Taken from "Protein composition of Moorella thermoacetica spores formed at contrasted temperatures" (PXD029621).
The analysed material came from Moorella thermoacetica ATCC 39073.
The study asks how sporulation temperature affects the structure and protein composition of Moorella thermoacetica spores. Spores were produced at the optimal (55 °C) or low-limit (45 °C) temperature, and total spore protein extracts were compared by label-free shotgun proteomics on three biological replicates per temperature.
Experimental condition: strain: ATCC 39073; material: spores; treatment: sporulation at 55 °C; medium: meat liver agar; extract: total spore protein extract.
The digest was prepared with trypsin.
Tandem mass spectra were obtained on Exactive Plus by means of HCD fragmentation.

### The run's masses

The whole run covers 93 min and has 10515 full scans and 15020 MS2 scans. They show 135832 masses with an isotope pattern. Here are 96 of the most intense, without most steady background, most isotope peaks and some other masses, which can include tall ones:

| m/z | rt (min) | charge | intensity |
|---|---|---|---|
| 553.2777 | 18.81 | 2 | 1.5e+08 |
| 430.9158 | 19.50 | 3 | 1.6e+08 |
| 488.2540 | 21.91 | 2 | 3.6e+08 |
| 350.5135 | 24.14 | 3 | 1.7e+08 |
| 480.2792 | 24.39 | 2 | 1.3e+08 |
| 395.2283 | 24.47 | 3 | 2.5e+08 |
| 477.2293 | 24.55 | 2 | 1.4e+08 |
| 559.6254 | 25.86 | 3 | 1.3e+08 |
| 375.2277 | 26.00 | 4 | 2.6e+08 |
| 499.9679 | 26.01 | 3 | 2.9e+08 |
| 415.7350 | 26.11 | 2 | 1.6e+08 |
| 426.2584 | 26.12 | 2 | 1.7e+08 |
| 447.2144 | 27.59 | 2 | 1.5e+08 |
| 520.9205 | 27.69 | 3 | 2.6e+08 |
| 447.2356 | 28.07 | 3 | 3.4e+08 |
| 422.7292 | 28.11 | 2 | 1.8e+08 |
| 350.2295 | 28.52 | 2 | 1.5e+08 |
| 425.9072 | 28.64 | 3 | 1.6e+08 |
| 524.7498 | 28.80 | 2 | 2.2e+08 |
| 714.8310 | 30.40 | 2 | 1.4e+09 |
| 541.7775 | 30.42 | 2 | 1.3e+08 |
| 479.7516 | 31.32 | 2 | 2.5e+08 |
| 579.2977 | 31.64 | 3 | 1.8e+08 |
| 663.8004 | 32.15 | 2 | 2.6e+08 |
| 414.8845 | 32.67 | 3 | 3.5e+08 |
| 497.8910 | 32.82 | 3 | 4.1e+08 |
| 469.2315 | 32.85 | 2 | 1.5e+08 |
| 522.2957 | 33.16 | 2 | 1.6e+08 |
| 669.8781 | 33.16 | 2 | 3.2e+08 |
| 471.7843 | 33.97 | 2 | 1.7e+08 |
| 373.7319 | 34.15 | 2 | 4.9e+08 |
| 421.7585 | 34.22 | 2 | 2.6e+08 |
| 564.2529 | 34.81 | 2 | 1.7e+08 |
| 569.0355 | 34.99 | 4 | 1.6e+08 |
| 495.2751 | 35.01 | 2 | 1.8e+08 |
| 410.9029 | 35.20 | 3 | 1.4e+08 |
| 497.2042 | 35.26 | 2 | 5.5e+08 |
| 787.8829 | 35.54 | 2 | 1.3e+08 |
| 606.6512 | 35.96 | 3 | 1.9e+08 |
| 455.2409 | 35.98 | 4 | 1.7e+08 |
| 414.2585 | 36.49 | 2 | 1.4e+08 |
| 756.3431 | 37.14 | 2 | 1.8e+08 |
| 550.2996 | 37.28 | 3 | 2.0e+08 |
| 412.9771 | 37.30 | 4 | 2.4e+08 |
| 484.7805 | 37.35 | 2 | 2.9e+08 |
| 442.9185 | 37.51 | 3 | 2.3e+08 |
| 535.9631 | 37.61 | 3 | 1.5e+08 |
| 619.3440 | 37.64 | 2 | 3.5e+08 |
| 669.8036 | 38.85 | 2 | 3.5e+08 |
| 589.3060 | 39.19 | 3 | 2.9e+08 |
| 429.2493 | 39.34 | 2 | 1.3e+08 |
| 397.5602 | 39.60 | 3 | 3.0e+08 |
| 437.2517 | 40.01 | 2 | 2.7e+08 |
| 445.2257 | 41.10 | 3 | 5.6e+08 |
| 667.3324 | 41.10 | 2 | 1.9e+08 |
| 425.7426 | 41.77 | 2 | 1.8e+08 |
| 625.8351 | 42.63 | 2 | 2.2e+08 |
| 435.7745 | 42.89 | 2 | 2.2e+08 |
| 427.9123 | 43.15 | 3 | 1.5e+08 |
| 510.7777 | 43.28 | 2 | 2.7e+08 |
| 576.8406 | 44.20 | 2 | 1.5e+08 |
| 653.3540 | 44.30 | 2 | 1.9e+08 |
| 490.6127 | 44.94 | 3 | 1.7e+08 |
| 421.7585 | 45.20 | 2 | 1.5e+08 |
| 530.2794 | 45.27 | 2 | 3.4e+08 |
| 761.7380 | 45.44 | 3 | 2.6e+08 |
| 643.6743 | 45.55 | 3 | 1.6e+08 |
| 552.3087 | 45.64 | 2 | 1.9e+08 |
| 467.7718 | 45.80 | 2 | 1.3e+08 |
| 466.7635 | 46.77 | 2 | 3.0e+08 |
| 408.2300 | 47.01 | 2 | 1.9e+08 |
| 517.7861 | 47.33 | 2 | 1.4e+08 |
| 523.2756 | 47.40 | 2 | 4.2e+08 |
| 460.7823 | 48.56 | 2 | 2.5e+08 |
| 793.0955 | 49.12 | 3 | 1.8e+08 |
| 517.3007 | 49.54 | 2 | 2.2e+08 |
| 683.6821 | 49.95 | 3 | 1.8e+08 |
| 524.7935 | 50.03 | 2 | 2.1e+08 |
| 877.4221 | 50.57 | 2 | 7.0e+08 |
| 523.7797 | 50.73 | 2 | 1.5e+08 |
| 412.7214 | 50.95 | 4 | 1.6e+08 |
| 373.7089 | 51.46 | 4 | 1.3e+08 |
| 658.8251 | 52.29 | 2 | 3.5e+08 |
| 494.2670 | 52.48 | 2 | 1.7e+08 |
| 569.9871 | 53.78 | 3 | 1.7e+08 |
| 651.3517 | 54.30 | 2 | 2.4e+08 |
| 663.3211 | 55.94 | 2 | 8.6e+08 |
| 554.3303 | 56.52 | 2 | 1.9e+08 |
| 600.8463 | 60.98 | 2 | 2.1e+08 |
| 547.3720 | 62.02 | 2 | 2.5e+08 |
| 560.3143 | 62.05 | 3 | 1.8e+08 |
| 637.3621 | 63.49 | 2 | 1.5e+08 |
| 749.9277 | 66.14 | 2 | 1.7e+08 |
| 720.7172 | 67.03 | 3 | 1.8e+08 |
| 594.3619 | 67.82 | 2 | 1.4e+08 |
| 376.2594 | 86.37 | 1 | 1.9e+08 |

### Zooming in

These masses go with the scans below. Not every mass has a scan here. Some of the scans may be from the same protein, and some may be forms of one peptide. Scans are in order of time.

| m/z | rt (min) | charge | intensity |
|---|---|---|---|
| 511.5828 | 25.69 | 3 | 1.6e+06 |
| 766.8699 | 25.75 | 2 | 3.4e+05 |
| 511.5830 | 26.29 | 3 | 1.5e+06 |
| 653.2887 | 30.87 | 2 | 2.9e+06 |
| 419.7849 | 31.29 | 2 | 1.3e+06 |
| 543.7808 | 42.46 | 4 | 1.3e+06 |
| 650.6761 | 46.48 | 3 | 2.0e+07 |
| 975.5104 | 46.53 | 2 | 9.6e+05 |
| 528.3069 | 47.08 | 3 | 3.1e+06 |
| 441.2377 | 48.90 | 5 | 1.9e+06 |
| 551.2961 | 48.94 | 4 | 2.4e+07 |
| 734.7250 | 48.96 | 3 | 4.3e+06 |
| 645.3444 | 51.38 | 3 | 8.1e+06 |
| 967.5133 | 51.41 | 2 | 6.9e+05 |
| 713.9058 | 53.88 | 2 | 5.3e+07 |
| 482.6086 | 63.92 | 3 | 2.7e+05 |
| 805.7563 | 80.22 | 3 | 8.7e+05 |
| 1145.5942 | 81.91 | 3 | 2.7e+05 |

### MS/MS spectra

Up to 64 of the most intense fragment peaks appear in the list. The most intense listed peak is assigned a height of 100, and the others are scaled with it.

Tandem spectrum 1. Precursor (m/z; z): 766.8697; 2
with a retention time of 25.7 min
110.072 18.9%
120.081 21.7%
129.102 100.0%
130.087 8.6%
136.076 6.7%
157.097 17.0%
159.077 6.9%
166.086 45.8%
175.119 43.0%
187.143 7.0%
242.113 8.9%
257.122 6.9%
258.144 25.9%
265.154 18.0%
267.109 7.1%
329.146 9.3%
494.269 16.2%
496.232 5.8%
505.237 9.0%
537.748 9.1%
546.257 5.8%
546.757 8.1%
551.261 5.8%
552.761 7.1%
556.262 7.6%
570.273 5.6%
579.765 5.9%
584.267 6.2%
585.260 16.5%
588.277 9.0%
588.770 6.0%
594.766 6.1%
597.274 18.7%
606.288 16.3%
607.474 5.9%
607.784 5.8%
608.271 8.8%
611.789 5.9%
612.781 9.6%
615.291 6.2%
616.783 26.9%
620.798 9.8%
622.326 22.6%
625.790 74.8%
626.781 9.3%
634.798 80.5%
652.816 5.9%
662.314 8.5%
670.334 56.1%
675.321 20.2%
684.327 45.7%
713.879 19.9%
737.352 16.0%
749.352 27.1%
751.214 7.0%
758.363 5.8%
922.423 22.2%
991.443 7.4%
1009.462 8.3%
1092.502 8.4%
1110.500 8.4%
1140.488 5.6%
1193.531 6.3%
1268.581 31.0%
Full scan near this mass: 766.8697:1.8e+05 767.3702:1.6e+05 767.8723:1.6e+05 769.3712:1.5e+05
Peaks accounted for: H immonium at 110.072 | F immonium at 120.081 | int. GV-CO at 129.102 | int. GV at 157.097 | int. TG at 159.077 | y(1) at 166.086 | int. KE at 258.144 | y(2) at 265.154 | int. EH at 267.109 | b(4) at 494.269 | b(9)-H2O²⁺ at 496.232 | b(9)²⁺ at 505.237 | b(10)-H2O²⁺ at 546.757 | y(11)-H2O²⁺ at 579.765 | y(11)²⁺ at 588.770 | b(11)-H2O²⁺ at 597.274 | b(11)²⁺ at 606.288 | b(5) at 622.326 | b(12)-H2O²⁺ at 625.790 | b(12)²⁺ at 634.798 | b(13)-H2O²⁺ at 675.321 | b(13)²⁺ at 684.327 | b(6) at 737.352 | parent-NH3²⁺ at 758.363 | b(8) at 922.423 | b(9)-H2O at 991.443 | b(9) at 1009.462 | b(10)-H2O at 1092.502 | b(10) at 1110.500 | b(11)-H2O at 1193.531 | b(12) at 1268.581
Peptide: VKEHQDGQSTTGVF
Match confidence: very high

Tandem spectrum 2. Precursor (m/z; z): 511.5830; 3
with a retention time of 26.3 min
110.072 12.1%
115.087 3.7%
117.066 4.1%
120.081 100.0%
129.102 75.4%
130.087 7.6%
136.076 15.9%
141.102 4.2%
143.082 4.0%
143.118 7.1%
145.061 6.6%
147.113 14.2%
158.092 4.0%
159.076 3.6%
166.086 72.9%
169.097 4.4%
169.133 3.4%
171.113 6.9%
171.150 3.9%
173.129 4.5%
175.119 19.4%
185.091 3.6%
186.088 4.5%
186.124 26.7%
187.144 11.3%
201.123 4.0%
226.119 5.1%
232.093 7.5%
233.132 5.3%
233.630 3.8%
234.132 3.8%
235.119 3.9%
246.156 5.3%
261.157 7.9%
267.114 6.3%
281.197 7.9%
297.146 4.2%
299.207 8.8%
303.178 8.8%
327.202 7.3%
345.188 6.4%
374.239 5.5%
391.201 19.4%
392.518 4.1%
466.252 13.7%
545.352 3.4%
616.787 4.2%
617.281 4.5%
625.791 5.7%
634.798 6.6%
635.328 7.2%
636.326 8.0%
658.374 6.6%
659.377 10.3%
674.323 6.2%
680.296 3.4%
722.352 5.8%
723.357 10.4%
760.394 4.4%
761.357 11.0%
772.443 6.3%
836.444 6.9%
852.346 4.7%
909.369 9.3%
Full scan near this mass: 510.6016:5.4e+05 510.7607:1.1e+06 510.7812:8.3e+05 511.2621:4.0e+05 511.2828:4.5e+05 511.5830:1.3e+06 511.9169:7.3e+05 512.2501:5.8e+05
Peaks accounted for: H immonium at 110.072 | F immonium at 120.081 | y(1) at 166.086 | b(12)-H2O²⁺ at 625.791 | b(12)²⁺ at 634.798
Peptide: VKEHQDGQSTTGVF
Match confidence: low

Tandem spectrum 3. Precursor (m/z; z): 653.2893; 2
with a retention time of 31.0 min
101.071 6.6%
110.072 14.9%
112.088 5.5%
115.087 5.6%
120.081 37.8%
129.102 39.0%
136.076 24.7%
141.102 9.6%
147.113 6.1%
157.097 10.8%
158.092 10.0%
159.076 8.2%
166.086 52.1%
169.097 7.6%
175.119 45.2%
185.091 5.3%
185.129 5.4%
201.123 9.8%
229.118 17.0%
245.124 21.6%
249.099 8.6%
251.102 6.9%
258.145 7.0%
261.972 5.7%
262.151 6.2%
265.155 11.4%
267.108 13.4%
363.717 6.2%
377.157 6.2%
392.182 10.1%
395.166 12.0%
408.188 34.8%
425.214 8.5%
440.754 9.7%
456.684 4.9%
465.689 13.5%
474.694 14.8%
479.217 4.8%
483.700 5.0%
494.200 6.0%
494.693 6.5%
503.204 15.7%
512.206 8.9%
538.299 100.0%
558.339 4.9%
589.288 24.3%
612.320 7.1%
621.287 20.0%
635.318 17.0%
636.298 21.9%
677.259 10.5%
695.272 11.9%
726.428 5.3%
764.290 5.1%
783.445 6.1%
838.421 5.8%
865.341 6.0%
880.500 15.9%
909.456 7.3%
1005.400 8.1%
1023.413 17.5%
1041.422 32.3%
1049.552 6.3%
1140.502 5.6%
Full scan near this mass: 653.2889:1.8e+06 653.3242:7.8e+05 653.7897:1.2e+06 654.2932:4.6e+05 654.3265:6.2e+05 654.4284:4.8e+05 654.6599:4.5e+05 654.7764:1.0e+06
Against scan 1, the neutral mass is about 227.16 Da lighter. Shared peaks include scan 1's y(1) and y(2). Moved by the same mass: that scan's b(4) to 267.108 (b(2) here), b(5) to 395.166 (b(3) here), b(8) to 695.272 (b(6) here), b(12) to 1041.422 (b(10) here).
Peaks accounted for: Q immonium at 101.071 | H immonium at 110.072 | F immonium at 120.081 | y(1) at 166.086 | b(2)-H2O at 249.099 | int. TGV at 258.145 | y(2) at 265.155 | b(2) at 267.108 | b(3)-H2O at 377.157 | b(3) at 395.166 | b(9)-H2O²⁺ at 483.700 | b(10)-H2O²⁺ at 512.206 | b(6)-H2O at 677.259 | b(6) at 695.272 | b(7)-H2O at 764.290 | b(8)-H2O at 865.341 | b(10)-H2O at 1023.413 | b(10) at 1041.422
Peptide: EHQDGQSTTGVF
Match confidence: high
Probable second peptide in the scan: ARQQQPEAPAPGPAAVVGGR, 3+, precursor 653.02. Ions: y(1) at 175.119 | y(6) at 558.339 | b(5) at 612.320 | y(8) at 726.428 | y(9) at 783.445 | b(7) at 838.421 | y(10) at 880.500 | b(8) at 909.456

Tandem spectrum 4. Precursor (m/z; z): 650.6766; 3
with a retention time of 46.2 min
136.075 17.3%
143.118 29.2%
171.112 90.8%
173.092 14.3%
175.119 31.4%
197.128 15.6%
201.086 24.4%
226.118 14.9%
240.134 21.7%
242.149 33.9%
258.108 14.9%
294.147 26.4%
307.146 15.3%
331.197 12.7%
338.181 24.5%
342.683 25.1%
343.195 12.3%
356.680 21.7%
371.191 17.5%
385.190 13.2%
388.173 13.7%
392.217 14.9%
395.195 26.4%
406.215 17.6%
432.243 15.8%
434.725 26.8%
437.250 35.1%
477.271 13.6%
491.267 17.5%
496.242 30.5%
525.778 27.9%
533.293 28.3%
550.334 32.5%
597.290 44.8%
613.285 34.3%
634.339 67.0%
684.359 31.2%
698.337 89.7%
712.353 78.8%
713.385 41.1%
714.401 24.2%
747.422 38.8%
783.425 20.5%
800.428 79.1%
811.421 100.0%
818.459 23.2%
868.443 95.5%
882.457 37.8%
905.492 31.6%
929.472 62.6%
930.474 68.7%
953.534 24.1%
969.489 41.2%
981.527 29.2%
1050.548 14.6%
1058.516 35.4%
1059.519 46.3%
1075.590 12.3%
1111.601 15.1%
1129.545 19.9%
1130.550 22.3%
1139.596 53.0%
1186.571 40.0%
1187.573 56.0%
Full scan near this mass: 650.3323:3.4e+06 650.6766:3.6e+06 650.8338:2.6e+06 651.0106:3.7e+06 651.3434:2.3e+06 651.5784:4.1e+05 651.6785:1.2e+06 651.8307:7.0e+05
Peaks accounted for: y(2) at 294.147 | b(5)²⁺ at 307.146 | y(3)-CH4SO at 331.197 | b(6)²⁺ at 356.680 | b(3) at 388.173 | y(3) at 395.195 | b(7)²⁺ at 406.215 | y(4)-CH4SO at 432.243 | b(8)²⁺ at 434.725 | b(9)²⁺ at 491.267 | y(4) at 496.242 | b(10)-H2O²⁺ at 525.778 | y(5)-CH4SO at 533.293 | y(5) at 597.290 | b(5) at 613.285 | y(6)-CH4SO at 634.339 | a(6) at 684.359 | y(6) at 698.337 | b(6) at 712.353 | y(7)-CH4SO at 747.422 | a(7) at 783.425 | b(7) at 811.421 | y(8)-CH4SO at 818.459 | b(8) at 868.443 | y(8) at 882.457 | y(9)-CH4SO at 905.492 | a(9) at 953.534 | y(9) at 969.489 | b(9) at 981.527 | b(10)-H2O at 1050.548 | y(11)-CH4SO at 1075.590 | a(11) at 1111.601 | b(11) at 1139.596
Peptide: AC(+57.02)RPQVVGLSALTTTTM(+15.99)K
Match confidence: very high
Probable second peptide in the scan: LGAEESYIVYR, 2+, precursor 650.33. Ions: b(2) at 171.112 | y(1) at 175.119 | b(3) at 242.149 | y(2) at 338.181 | b(4) at 371.191 | y(3) at 437.250 | y(4) at 550.334 | y(6) at 800.428 | y(7) at 929.472 | y(8) at 1058.516 | y(9) at 1129.545 | y(10) at 1186.571

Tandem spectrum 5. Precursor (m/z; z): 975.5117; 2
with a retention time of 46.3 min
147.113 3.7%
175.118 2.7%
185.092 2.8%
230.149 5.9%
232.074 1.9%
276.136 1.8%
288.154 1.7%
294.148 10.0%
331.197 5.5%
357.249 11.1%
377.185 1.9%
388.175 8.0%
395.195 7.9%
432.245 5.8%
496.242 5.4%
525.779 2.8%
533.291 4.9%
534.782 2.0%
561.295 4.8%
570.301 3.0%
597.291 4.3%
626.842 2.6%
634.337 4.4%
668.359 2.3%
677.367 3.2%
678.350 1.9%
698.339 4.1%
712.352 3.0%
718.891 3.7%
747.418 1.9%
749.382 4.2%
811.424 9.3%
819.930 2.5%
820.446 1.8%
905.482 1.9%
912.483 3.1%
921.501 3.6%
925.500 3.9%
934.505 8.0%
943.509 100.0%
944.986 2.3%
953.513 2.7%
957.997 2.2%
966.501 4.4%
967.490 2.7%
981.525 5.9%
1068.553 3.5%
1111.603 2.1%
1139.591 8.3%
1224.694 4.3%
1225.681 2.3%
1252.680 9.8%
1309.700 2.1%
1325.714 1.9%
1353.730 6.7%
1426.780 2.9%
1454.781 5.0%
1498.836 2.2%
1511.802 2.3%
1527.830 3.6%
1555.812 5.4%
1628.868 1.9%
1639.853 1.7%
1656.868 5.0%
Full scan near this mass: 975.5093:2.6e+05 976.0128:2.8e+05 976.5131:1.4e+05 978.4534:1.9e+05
The same neutral mass as scan 4, in a different charge state and at about the same time. Shared peaks include that scan's b(7), b(9), b(11), y(2), y(3), y(4), y(5) and y(6).
Peaks accounted for: y(1) at 147.113 | y(2)-CH4SO at 230.149 | b(2) at 232.074 | y(2)-H2O at 276.136 | y(2) at 294.148 | y(3)-CH4SO at 331.197 | y(3)-H2O at 377.185 | b(3) at 388.175 | y(3) at 395.195 | y(4)-CH4SO at 432.245 | y(4) at 496.242 | b(10)-H2O²⁺ at 525.779 | y(5)-CH4SO at 533.291 | b(10)²⁺ at 534.782 | b(11)-H2O²⁺ at 561.295 | b(11)²⁺ at 570.301 | y(5) at 597.291 | b(12)²⁺ at 626.842 | y(6)-CH4SO at 634.337 | b(13)-H2O²⁺ at 668.359 | b(13)²⁺ at 677.367 | y(6) at 698.339 | b(6) at 712.352 | b(14)-H2O²⁺ at 718.891 | y(7)-CH4SO at 747.418 | b(7) at 811.424 | b(16)-H2O²⁺ at 819.930 | parent-CH4SO²⁺ at 943.509 | parent-H2O²⁺ at 966.501 | b(9) at 981.525 | b(10) at 1068.553 | a(11) at 1111.603 | b(11) at 1139.591 | b(12) at 1252.680 | b(13) at 1353.730 | a(14) at 1426.780 | b(14) at 1454.781 | y(15)-CH4SO at 1498.836 | a(15) at 1527.830 | b(15) at 1555.812 | a(16) at 1628.868 | b(16)-NH3 at 1639.853 | b(16) at 1656.868
Peptide: AC(+57.02)RPQVVGLSALTTTTM(+15.99)K
Match confidence: very high

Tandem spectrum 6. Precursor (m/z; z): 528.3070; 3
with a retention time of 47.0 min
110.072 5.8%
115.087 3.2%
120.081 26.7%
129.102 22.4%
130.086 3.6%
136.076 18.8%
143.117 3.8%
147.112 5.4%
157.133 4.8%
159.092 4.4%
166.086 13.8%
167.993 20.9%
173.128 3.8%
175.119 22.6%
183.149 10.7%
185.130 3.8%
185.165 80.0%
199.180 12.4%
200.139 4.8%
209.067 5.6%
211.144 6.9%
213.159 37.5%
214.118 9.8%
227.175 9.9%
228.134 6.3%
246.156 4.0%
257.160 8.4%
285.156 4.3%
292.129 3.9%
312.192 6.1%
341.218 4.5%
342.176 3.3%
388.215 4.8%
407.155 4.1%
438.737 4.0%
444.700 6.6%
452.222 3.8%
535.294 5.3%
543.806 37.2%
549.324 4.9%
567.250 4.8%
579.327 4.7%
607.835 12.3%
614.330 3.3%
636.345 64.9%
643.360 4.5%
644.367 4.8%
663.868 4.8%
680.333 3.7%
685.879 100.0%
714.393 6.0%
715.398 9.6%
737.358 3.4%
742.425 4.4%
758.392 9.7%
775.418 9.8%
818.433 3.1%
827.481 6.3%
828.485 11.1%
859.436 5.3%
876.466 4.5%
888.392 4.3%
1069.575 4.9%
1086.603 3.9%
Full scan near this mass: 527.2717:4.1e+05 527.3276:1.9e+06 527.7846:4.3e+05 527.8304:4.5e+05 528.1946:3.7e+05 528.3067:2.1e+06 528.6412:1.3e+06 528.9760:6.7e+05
Peaks accounted for: F immonium at 120.081 | y(1) at 175.119 | int. PI-CO at 183.149 | a(2) at 185.165 | int. PI at 211.144 | b(2) at 213.159 | int. VGG at 214.118 | int. VGGA at 285.156 | int. PIT at 312.192 | y(6)²⁺ at 388.215 | y(7)²⁺ at 438.737 | y(9)-NH3²⁺ at 535.294 | y(9)²⁺ at 543.806 | y(4) at 549.324 | y(10)²⁺ at 579.327 | y(11)²⁺ at 607.835 | y(12)²⁺ at 636.345 | y(13)²⁺ at 685.879 | y(14)²⁺ at 742.425 | y(6)-NH3 at 758.392 | y(6) at 775.418 | y(7)-NH3 at 859.436 | y(7) at 876.466 | y(9)-NH3 at 1069.575 | y(9) at 1086.603
Peptide: VIVGGAPITPEFARR
Match confidence: very high

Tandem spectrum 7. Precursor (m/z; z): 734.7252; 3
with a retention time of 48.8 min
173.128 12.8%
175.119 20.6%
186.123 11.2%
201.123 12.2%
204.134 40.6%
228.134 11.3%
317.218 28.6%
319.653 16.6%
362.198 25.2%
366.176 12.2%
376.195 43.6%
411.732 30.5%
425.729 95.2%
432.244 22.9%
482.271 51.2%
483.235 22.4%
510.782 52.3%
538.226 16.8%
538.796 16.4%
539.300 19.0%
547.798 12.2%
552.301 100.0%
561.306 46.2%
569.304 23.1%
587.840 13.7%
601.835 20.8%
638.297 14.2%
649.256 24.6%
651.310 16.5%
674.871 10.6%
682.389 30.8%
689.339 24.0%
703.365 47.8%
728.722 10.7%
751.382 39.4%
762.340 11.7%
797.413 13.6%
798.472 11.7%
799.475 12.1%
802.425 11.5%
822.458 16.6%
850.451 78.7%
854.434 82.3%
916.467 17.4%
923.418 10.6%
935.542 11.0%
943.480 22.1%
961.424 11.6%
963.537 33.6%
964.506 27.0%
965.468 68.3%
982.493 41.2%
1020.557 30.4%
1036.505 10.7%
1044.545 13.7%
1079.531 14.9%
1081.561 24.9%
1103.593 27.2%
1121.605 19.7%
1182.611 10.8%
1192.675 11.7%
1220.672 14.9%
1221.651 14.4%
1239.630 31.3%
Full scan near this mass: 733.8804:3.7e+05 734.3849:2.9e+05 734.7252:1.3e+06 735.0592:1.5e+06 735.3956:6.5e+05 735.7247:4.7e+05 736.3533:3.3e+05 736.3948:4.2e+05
Peaks accounted for: int. TV-CO at 173.128 | y(2)-H2O at 186.123 | int. TV at 201.123 | y(2) at 204.134 | int. VQ at 228.134 | y(3) at 317.218 | b(6)²⁺ at 319.653 | int. DLH at 366.176 | b(7)²⁺ at 376.195 | b(8)²⁺ at 425.729 | y(4) at 432.244 | b(9)²⁺ at 482.271 | y(9)-NH3²⁺ at 483.235 | b(10)²⁺ at 510.782 | b(11)-H2O²⁺ at 552.301 | b(11)²⁺ at 561.306 | y(5) at 569.304 | b(12)-H2O²⁺ at 601.835 | b(6) at 638.297 | b(13)²⁺ at 674.871 | y(6) at 682.389 | parent-H2O³⁺ at 728.722 | b(7) at 751.382 | y(7) at 797.413 | a(8) at 822.458 | b(8) at 850.451 | y(8) at 854.434 | a(9) at 935.542 | b(18)²⁺ at 943.480 | b(9) at 963.537 | y(9)-NH3 at 965.468 | y(9) at 982.493 | b(10) at 1020.557 | y(10) at 1081.561 | b(11)-H2O at 1103.593 | b(11) at 1121.605 | y(11) at 1182.611 | a(12) at 1192.675 | b(12) at 1220.672 | y(12) at 1239.630
Peptide: HGTRGEIVLGTVQGDLHDIGK
Match confidence: very high

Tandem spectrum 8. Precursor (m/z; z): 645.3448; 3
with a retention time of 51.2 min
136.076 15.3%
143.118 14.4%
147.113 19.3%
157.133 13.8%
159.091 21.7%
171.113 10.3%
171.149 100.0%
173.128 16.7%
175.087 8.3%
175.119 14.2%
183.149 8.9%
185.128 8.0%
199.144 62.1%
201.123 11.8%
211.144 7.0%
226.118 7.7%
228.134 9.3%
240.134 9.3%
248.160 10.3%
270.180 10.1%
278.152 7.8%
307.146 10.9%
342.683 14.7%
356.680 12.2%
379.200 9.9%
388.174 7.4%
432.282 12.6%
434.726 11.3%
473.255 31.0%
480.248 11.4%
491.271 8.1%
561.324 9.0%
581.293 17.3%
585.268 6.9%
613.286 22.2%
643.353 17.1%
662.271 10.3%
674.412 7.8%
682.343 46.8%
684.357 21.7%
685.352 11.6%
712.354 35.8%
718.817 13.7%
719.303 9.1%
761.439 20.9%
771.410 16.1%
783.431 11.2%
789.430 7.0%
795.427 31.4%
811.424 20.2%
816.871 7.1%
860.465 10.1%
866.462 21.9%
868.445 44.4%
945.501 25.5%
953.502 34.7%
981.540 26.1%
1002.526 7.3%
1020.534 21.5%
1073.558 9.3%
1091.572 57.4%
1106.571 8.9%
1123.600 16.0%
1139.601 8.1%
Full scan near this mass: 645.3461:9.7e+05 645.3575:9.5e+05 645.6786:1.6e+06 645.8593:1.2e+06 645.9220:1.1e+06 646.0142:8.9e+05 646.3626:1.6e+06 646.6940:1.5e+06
Relative to scan 4, this peptide measures about 16.00 Da lighter. The peaks in common include scan 4's b(5)²⁺, b(6), b(6)²⁺, b(7), b(8), b(8)²⁺, b(9)²⁺ and b(11). Moved by the same mass: scan 4's y(2) to 278.152, y(3) to 379.200, y(4) to 480.248, y(5) to 581.293, y(6) to 682.343.
Peaks accounted for: y(1) at 147.113 | int. VGL at 270.180 | y(2) at 278.152 | b(5)²⁺ at 307.146 | b(6)²⁺ at 356.680 | y(3) at 379.200 | b(3) at 388.174 | b(8)²⁺ at 434.726 | y(4) at 480.248 | b(9)²⁺ at 491.271 | y(5) at 581.293 | b(5) at 613.286 | y(6) at 682.343 | a(6) at 684.357 | b(6) at 712.354 | a(7) at 783.431 | y(7) at 795.427 | b(7) at 811.424 | y(8) at 866.462 | b(8) at 868.445 | y(9) at 953.502 | y(11)-NH3 at 1106.571 | y(11) at 1123.600 | b(11) at 1139.601
Peptide: AC(+57.02)RPQVVGLSALTTTTMK
Match confidence: very high

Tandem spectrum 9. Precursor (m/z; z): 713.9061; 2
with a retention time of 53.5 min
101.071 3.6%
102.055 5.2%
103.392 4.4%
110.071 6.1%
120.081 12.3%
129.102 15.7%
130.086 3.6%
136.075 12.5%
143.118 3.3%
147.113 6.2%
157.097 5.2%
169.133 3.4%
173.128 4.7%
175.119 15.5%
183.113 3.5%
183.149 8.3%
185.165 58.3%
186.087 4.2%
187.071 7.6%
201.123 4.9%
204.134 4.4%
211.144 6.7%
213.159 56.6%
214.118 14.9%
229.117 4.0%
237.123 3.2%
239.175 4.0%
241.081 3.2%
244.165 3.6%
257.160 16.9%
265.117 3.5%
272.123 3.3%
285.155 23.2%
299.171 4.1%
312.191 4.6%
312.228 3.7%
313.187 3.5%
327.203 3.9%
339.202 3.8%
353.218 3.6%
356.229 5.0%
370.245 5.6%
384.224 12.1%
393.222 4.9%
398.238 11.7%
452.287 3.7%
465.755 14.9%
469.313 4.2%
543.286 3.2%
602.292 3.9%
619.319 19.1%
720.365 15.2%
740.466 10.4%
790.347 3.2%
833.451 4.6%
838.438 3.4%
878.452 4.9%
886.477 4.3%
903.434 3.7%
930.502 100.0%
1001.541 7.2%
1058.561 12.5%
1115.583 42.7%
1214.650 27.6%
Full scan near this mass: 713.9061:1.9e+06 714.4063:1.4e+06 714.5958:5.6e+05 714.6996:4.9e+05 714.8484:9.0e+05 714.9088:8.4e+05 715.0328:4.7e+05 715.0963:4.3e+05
Compared with scan 6, this peptide measures about 156.10 Da lighter. Recurring here: that scan's b(2) and y(1). Shifted by that mass, divided by the ion's charge: that scan's y(4) to 393.222 (y(3) here), y(6) to 619.319 (y(5) here), y(7) to 720.365 (y(6) here), y(9) to 930.502 (y(8) here), y(9)²⁺ to 465.755 (y(8)²⁺ here).
Peaks accounted for: E immonium at 102.055 | F immonium at 120.081 | int. VG-CO at 129.102 | int. VG at 157.097 | y(1) at 175.119 | int. PI-CO at 183.149 | a(2) at 185.165 | int. GGA at 186.087 | int. PI at 211.144 | b(2) at 213.159 | int. VGG at 214.118 | int. VGGA at 285.155 | int. PIT at 312.191 | b(3) at 312.228 | int. IVGG at 327.203 | int. GAPI at 339.202 | y(3) at 393.222 | y(8)²⁺ at 465.755 | y(5)-NH3 at 602.292 | y(5) at 619.319 | y(6) at 720.365 | y(7) at 833.451 | y(8) at 930.502 | y(9) at 1001.541 | y(10) at 1058.561 | y(11) at 1115.583 | y(12) at 1214.650
Peptide: VIVGGAPITPEFAR
Match confidence: very high

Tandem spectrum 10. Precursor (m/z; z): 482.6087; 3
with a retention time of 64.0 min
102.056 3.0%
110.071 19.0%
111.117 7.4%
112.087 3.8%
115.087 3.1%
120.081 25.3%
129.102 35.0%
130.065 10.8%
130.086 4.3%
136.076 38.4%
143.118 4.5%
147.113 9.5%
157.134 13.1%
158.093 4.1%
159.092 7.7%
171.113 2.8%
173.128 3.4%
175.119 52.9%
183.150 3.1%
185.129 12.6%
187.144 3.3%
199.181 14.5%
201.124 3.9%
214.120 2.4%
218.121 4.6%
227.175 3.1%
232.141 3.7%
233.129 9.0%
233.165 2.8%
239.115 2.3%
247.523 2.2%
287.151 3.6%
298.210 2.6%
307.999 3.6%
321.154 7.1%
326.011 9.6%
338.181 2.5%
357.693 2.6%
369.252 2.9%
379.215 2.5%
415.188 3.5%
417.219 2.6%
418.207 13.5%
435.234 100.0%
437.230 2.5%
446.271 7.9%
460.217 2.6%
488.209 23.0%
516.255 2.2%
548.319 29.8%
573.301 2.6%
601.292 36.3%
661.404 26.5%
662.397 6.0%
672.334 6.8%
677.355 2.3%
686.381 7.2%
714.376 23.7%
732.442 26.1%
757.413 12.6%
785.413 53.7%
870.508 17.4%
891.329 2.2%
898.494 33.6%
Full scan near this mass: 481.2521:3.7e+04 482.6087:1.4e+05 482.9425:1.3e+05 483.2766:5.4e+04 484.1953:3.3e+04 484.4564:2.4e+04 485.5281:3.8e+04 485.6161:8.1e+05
Peaks accounted for: E immonium at 102.056 | R-NH3 immonium at 112.087 | Y immonium at 136.076 | int. LA-CO at 157.134 | y(1)-NH3 at 158.093 | y(1) at 175.119 | int. LA at 185.129 | int. LL-CO at 199.181 | y(3)²⁺ at 218.121 | int. LL at 227.175 | int. LLA at 298.210 | y(2)-NH3 at 321.154 | y(2) at 338.181 | b(6)²⁺ at 357.693 | y(3)-NH3 at 418.207 | y(3) at 435.234 | a(4) at 460.217 | b(4) at 488.209 | y(4) at 548.319 | a(5) at 573.301 | b(5) at 601.292 | y(5) at 661.404 | a(6) at 686.381 | b(6) at 714.376 | y(6) at 732.442 | b(7) at 785.413 | a(8) at 870.508 | b(8) at 898.494
Peptide: SRDELLALIPYR
Match confidence: very high

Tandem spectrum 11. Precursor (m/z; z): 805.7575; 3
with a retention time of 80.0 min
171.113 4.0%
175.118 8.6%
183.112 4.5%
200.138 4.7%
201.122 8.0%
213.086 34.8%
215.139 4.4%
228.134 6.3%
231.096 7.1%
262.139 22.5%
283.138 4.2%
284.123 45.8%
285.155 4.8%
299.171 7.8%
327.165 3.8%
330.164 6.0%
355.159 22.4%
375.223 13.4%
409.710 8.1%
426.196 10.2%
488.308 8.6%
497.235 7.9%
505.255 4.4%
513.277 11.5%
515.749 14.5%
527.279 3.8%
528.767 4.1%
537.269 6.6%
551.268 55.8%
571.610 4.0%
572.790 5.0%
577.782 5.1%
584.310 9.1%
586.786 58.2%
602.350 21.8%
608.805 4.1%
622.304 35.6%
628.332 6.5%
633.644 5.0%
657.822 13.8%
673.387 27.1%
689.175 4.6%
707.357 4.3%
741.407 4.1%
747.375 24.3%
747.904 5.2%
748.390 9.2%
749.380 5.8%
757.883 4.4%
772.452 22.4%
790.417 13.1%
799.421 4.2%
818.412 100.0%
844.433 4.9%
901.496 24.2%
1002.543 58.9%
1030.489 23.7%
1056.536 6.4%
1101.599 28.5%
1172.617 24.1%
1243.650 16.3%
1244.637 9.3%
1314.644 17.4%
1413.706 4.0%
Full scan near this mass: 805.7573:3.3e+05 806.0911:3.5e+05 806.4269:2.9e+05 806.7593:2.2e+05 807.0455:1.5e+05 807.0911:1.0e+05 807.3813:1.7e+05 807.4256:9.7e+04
Peaks accounted for: int. IG at 171.113 | int. VT-H2O at 183.112 | int. NL-CO at 200.138 | int. VT at 201.122 | int. PD at 213.086 | int. NL at 228.134 | int. TE at 231.096 | y(2) at 262.139 | int. APD at 284.123 | int. VAN at 285.155 | int. ANL at 299.171 | int. VTE at 330.164 | int. APDA at 355.159 | y(3) at 375.223 | b(8)²⁺ at 409.710 | int. PDAAA at 426.196 | y(4) at 488.308 | int. PDAAAA at 497.235 | b(5) at 513.277 | b(10)²⁺ at 515.749 | b(11)²⁺ at 551.268 | b(12)-H2O²⁺ at 577.782 | b(6) at 584.310 | b(12)²⁺ at 586.786 | y(5) at 602.350 | b(13)²⁺ at 622.304 | b(14)²⁺ at 657.822 | y(6) at 673.387 | b(15)²⁺ at 707.357 | b(7) at 747.375 | b(16)²⁺ at 757.883 | y(7) at 772.452 | y(16)-H2O²⁺ at 790.417 | y(16)²⁺ at 799.421 | b(8) at 818.412 | y(8) at 901.496 | y(9) at 1002.543 | b(10) at 1030.489 | b(14) at 1314.644 | b(15) at 1413.706
Peptide: RIGADAYAPDAAAAVTEVANLIDK
Match confidence: very high

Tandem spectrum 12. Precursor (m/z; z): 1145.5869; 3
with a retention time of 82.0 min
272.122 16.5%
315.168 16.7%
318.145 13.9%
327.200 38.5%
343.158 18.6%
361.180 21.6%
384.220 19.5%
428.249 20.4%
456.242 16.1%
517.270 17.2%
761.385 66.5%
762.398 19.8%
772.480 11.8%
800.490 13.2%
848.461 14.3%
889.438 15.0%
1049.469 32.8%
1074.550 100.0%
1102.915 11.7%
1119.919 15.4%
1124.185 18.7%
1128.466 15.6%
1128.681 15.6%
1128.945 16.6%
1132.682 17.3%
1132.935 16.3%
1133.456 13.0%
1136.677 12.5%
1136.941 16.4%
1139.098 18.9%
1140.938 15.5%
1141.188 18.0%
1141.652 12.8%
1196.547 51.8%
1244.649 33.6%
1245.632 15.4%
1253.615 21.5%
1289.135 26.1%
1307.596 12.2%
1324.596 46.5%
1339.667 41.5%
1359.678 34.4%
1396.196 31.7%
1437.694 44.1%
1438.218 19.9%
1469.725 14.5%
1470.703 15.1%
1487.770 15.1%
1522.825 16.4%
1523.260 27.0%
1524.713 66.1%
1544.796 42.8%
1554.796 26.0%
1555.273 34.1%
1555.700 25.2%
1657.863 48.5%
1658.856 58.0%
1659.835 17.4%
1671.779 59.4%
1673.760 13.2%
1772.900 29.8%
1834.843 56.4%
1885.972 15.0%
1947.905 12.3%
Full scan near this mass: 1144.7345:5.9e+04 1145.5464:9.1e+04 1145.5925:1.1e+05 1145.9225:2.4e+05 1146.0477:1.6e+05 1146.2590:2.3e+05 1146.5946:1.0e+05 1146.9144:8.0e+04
Peaks accounted for: int. GLM(+15.99) at 318.145 | b(3) at 327.200 | b(4) at 384.220 | y(7) at 848.461 | y(9) at 1074.550 | y(20)²⁺ at 1139.098 | y(11) at 1244.649 | y(22)²⁺ at 1253.615 | y(23)²⁺ at 1289.135 | y(24)²⁺ at 1339.667 | y(12) at 1359.678 | y(25)²⁺ at 1396.196 | y(26)²⁺ at 1469.725 | y(13) at 1487.770 | y(14) at 1544.796 | y(15) at 1657.863 | y(15) M+1 at 1658.856 | y(16) at 1772.900 | y(17) at 1885.972
Peptide: NLVGLM(+15.99)LTANDYEVIDLGKDVAPEQFVEAVR
Match confidence: very high

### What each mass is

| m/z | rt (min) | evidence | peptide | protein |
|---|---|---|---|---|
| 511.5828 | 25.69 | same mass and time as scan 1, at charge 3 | VKEHQDGQSTTGVF | Cobalamin B12-binding protein (Q2RII2) |
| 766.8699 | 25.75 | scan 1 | VKEHQDGQSTTGVF | Cobalamin B12-binding protein (Q2RII2) |
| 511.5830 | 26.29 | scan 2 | VKEHQDGQSTTGVF (uncertain) | Cobalamin B12-binding protein (Q2RII2), if the peptide is right |
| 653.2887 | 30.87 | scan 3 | EHQDGQSTTGVF | Cobalamin B12-binding protein (Q2RII2) |
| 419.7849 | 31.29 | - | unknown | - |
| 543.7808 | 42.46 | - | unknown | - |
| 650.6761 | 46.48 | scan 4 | AC(+57.02)RPQVVGLSALTTTTM(+15.99)K | Cobalamin B12-binding protein (Q2RII2) |
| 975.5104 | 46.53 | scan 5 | AC(+57.02)RPQVVGLSALTTTTM(+15.99)K | Cobalamin B12-binding protein (Q2RII2) |
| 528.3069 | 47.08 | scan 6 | VIVGGAPITPEFARR | Cobalamin B12-binding protein (Q2RII2) |
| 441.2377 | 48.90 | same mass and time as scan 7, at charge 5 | HGTRGEIVLGTVQGDLHDIGK | Cobalamin B12-binding protein (Q2RII2) |
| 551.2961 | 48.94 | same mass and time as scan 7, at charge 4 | HGTRGEIVLGTVQGDLHDIGK | Cobalamin B12-binding protein (Q2RII2) |
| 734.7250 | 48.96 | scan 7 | HGTRGEIVLGTVQGDLHDIGK | Cobalamin B12-binding protein (Q2RII2) |
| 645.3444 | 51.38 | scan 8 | AC(+57.02)RPQVVGLSALTTTTMK | Cobalamin B12-binding protein (Q2RII2) |
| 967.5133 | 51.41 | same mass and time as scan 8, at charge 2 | AC(+57.02)RPQVVGLSALTTTTMK | Cobalamin B12-binding protein (Q2RII2) |
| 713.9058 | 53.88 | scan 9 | VIVGGAPITPEFAR | Cobalamin B12-binding protein (Q2RII2) |
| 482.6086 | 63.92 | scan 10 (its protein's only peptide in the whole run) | SRDELLALIPYR | ABC transporter ATP-binding protein (Q2RJ56) (rests on one peptide) |
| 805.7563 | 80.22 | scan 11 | RIGADAYAPDAAAAVTEVANLIDK | Cobalamin B12-binding protein (Q2RII2) |
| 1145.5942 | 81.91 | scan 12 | NLVGLM(+15.99)LTANDYEVIDLGKDVAPEQFVEAVR | Cobalamin B12-binding protein (Q2RII2) |

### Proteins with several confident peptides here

- Scans 1, 3, 4, 5, 6, 7, 8, 9, 11 and 12: 8 peptides of Cobalamin B12-binding protein (Moth_1447, Q2RII2). These scans cover residues 416-485 and 505-556 of its 556 residues. Scan 2 may belong here too.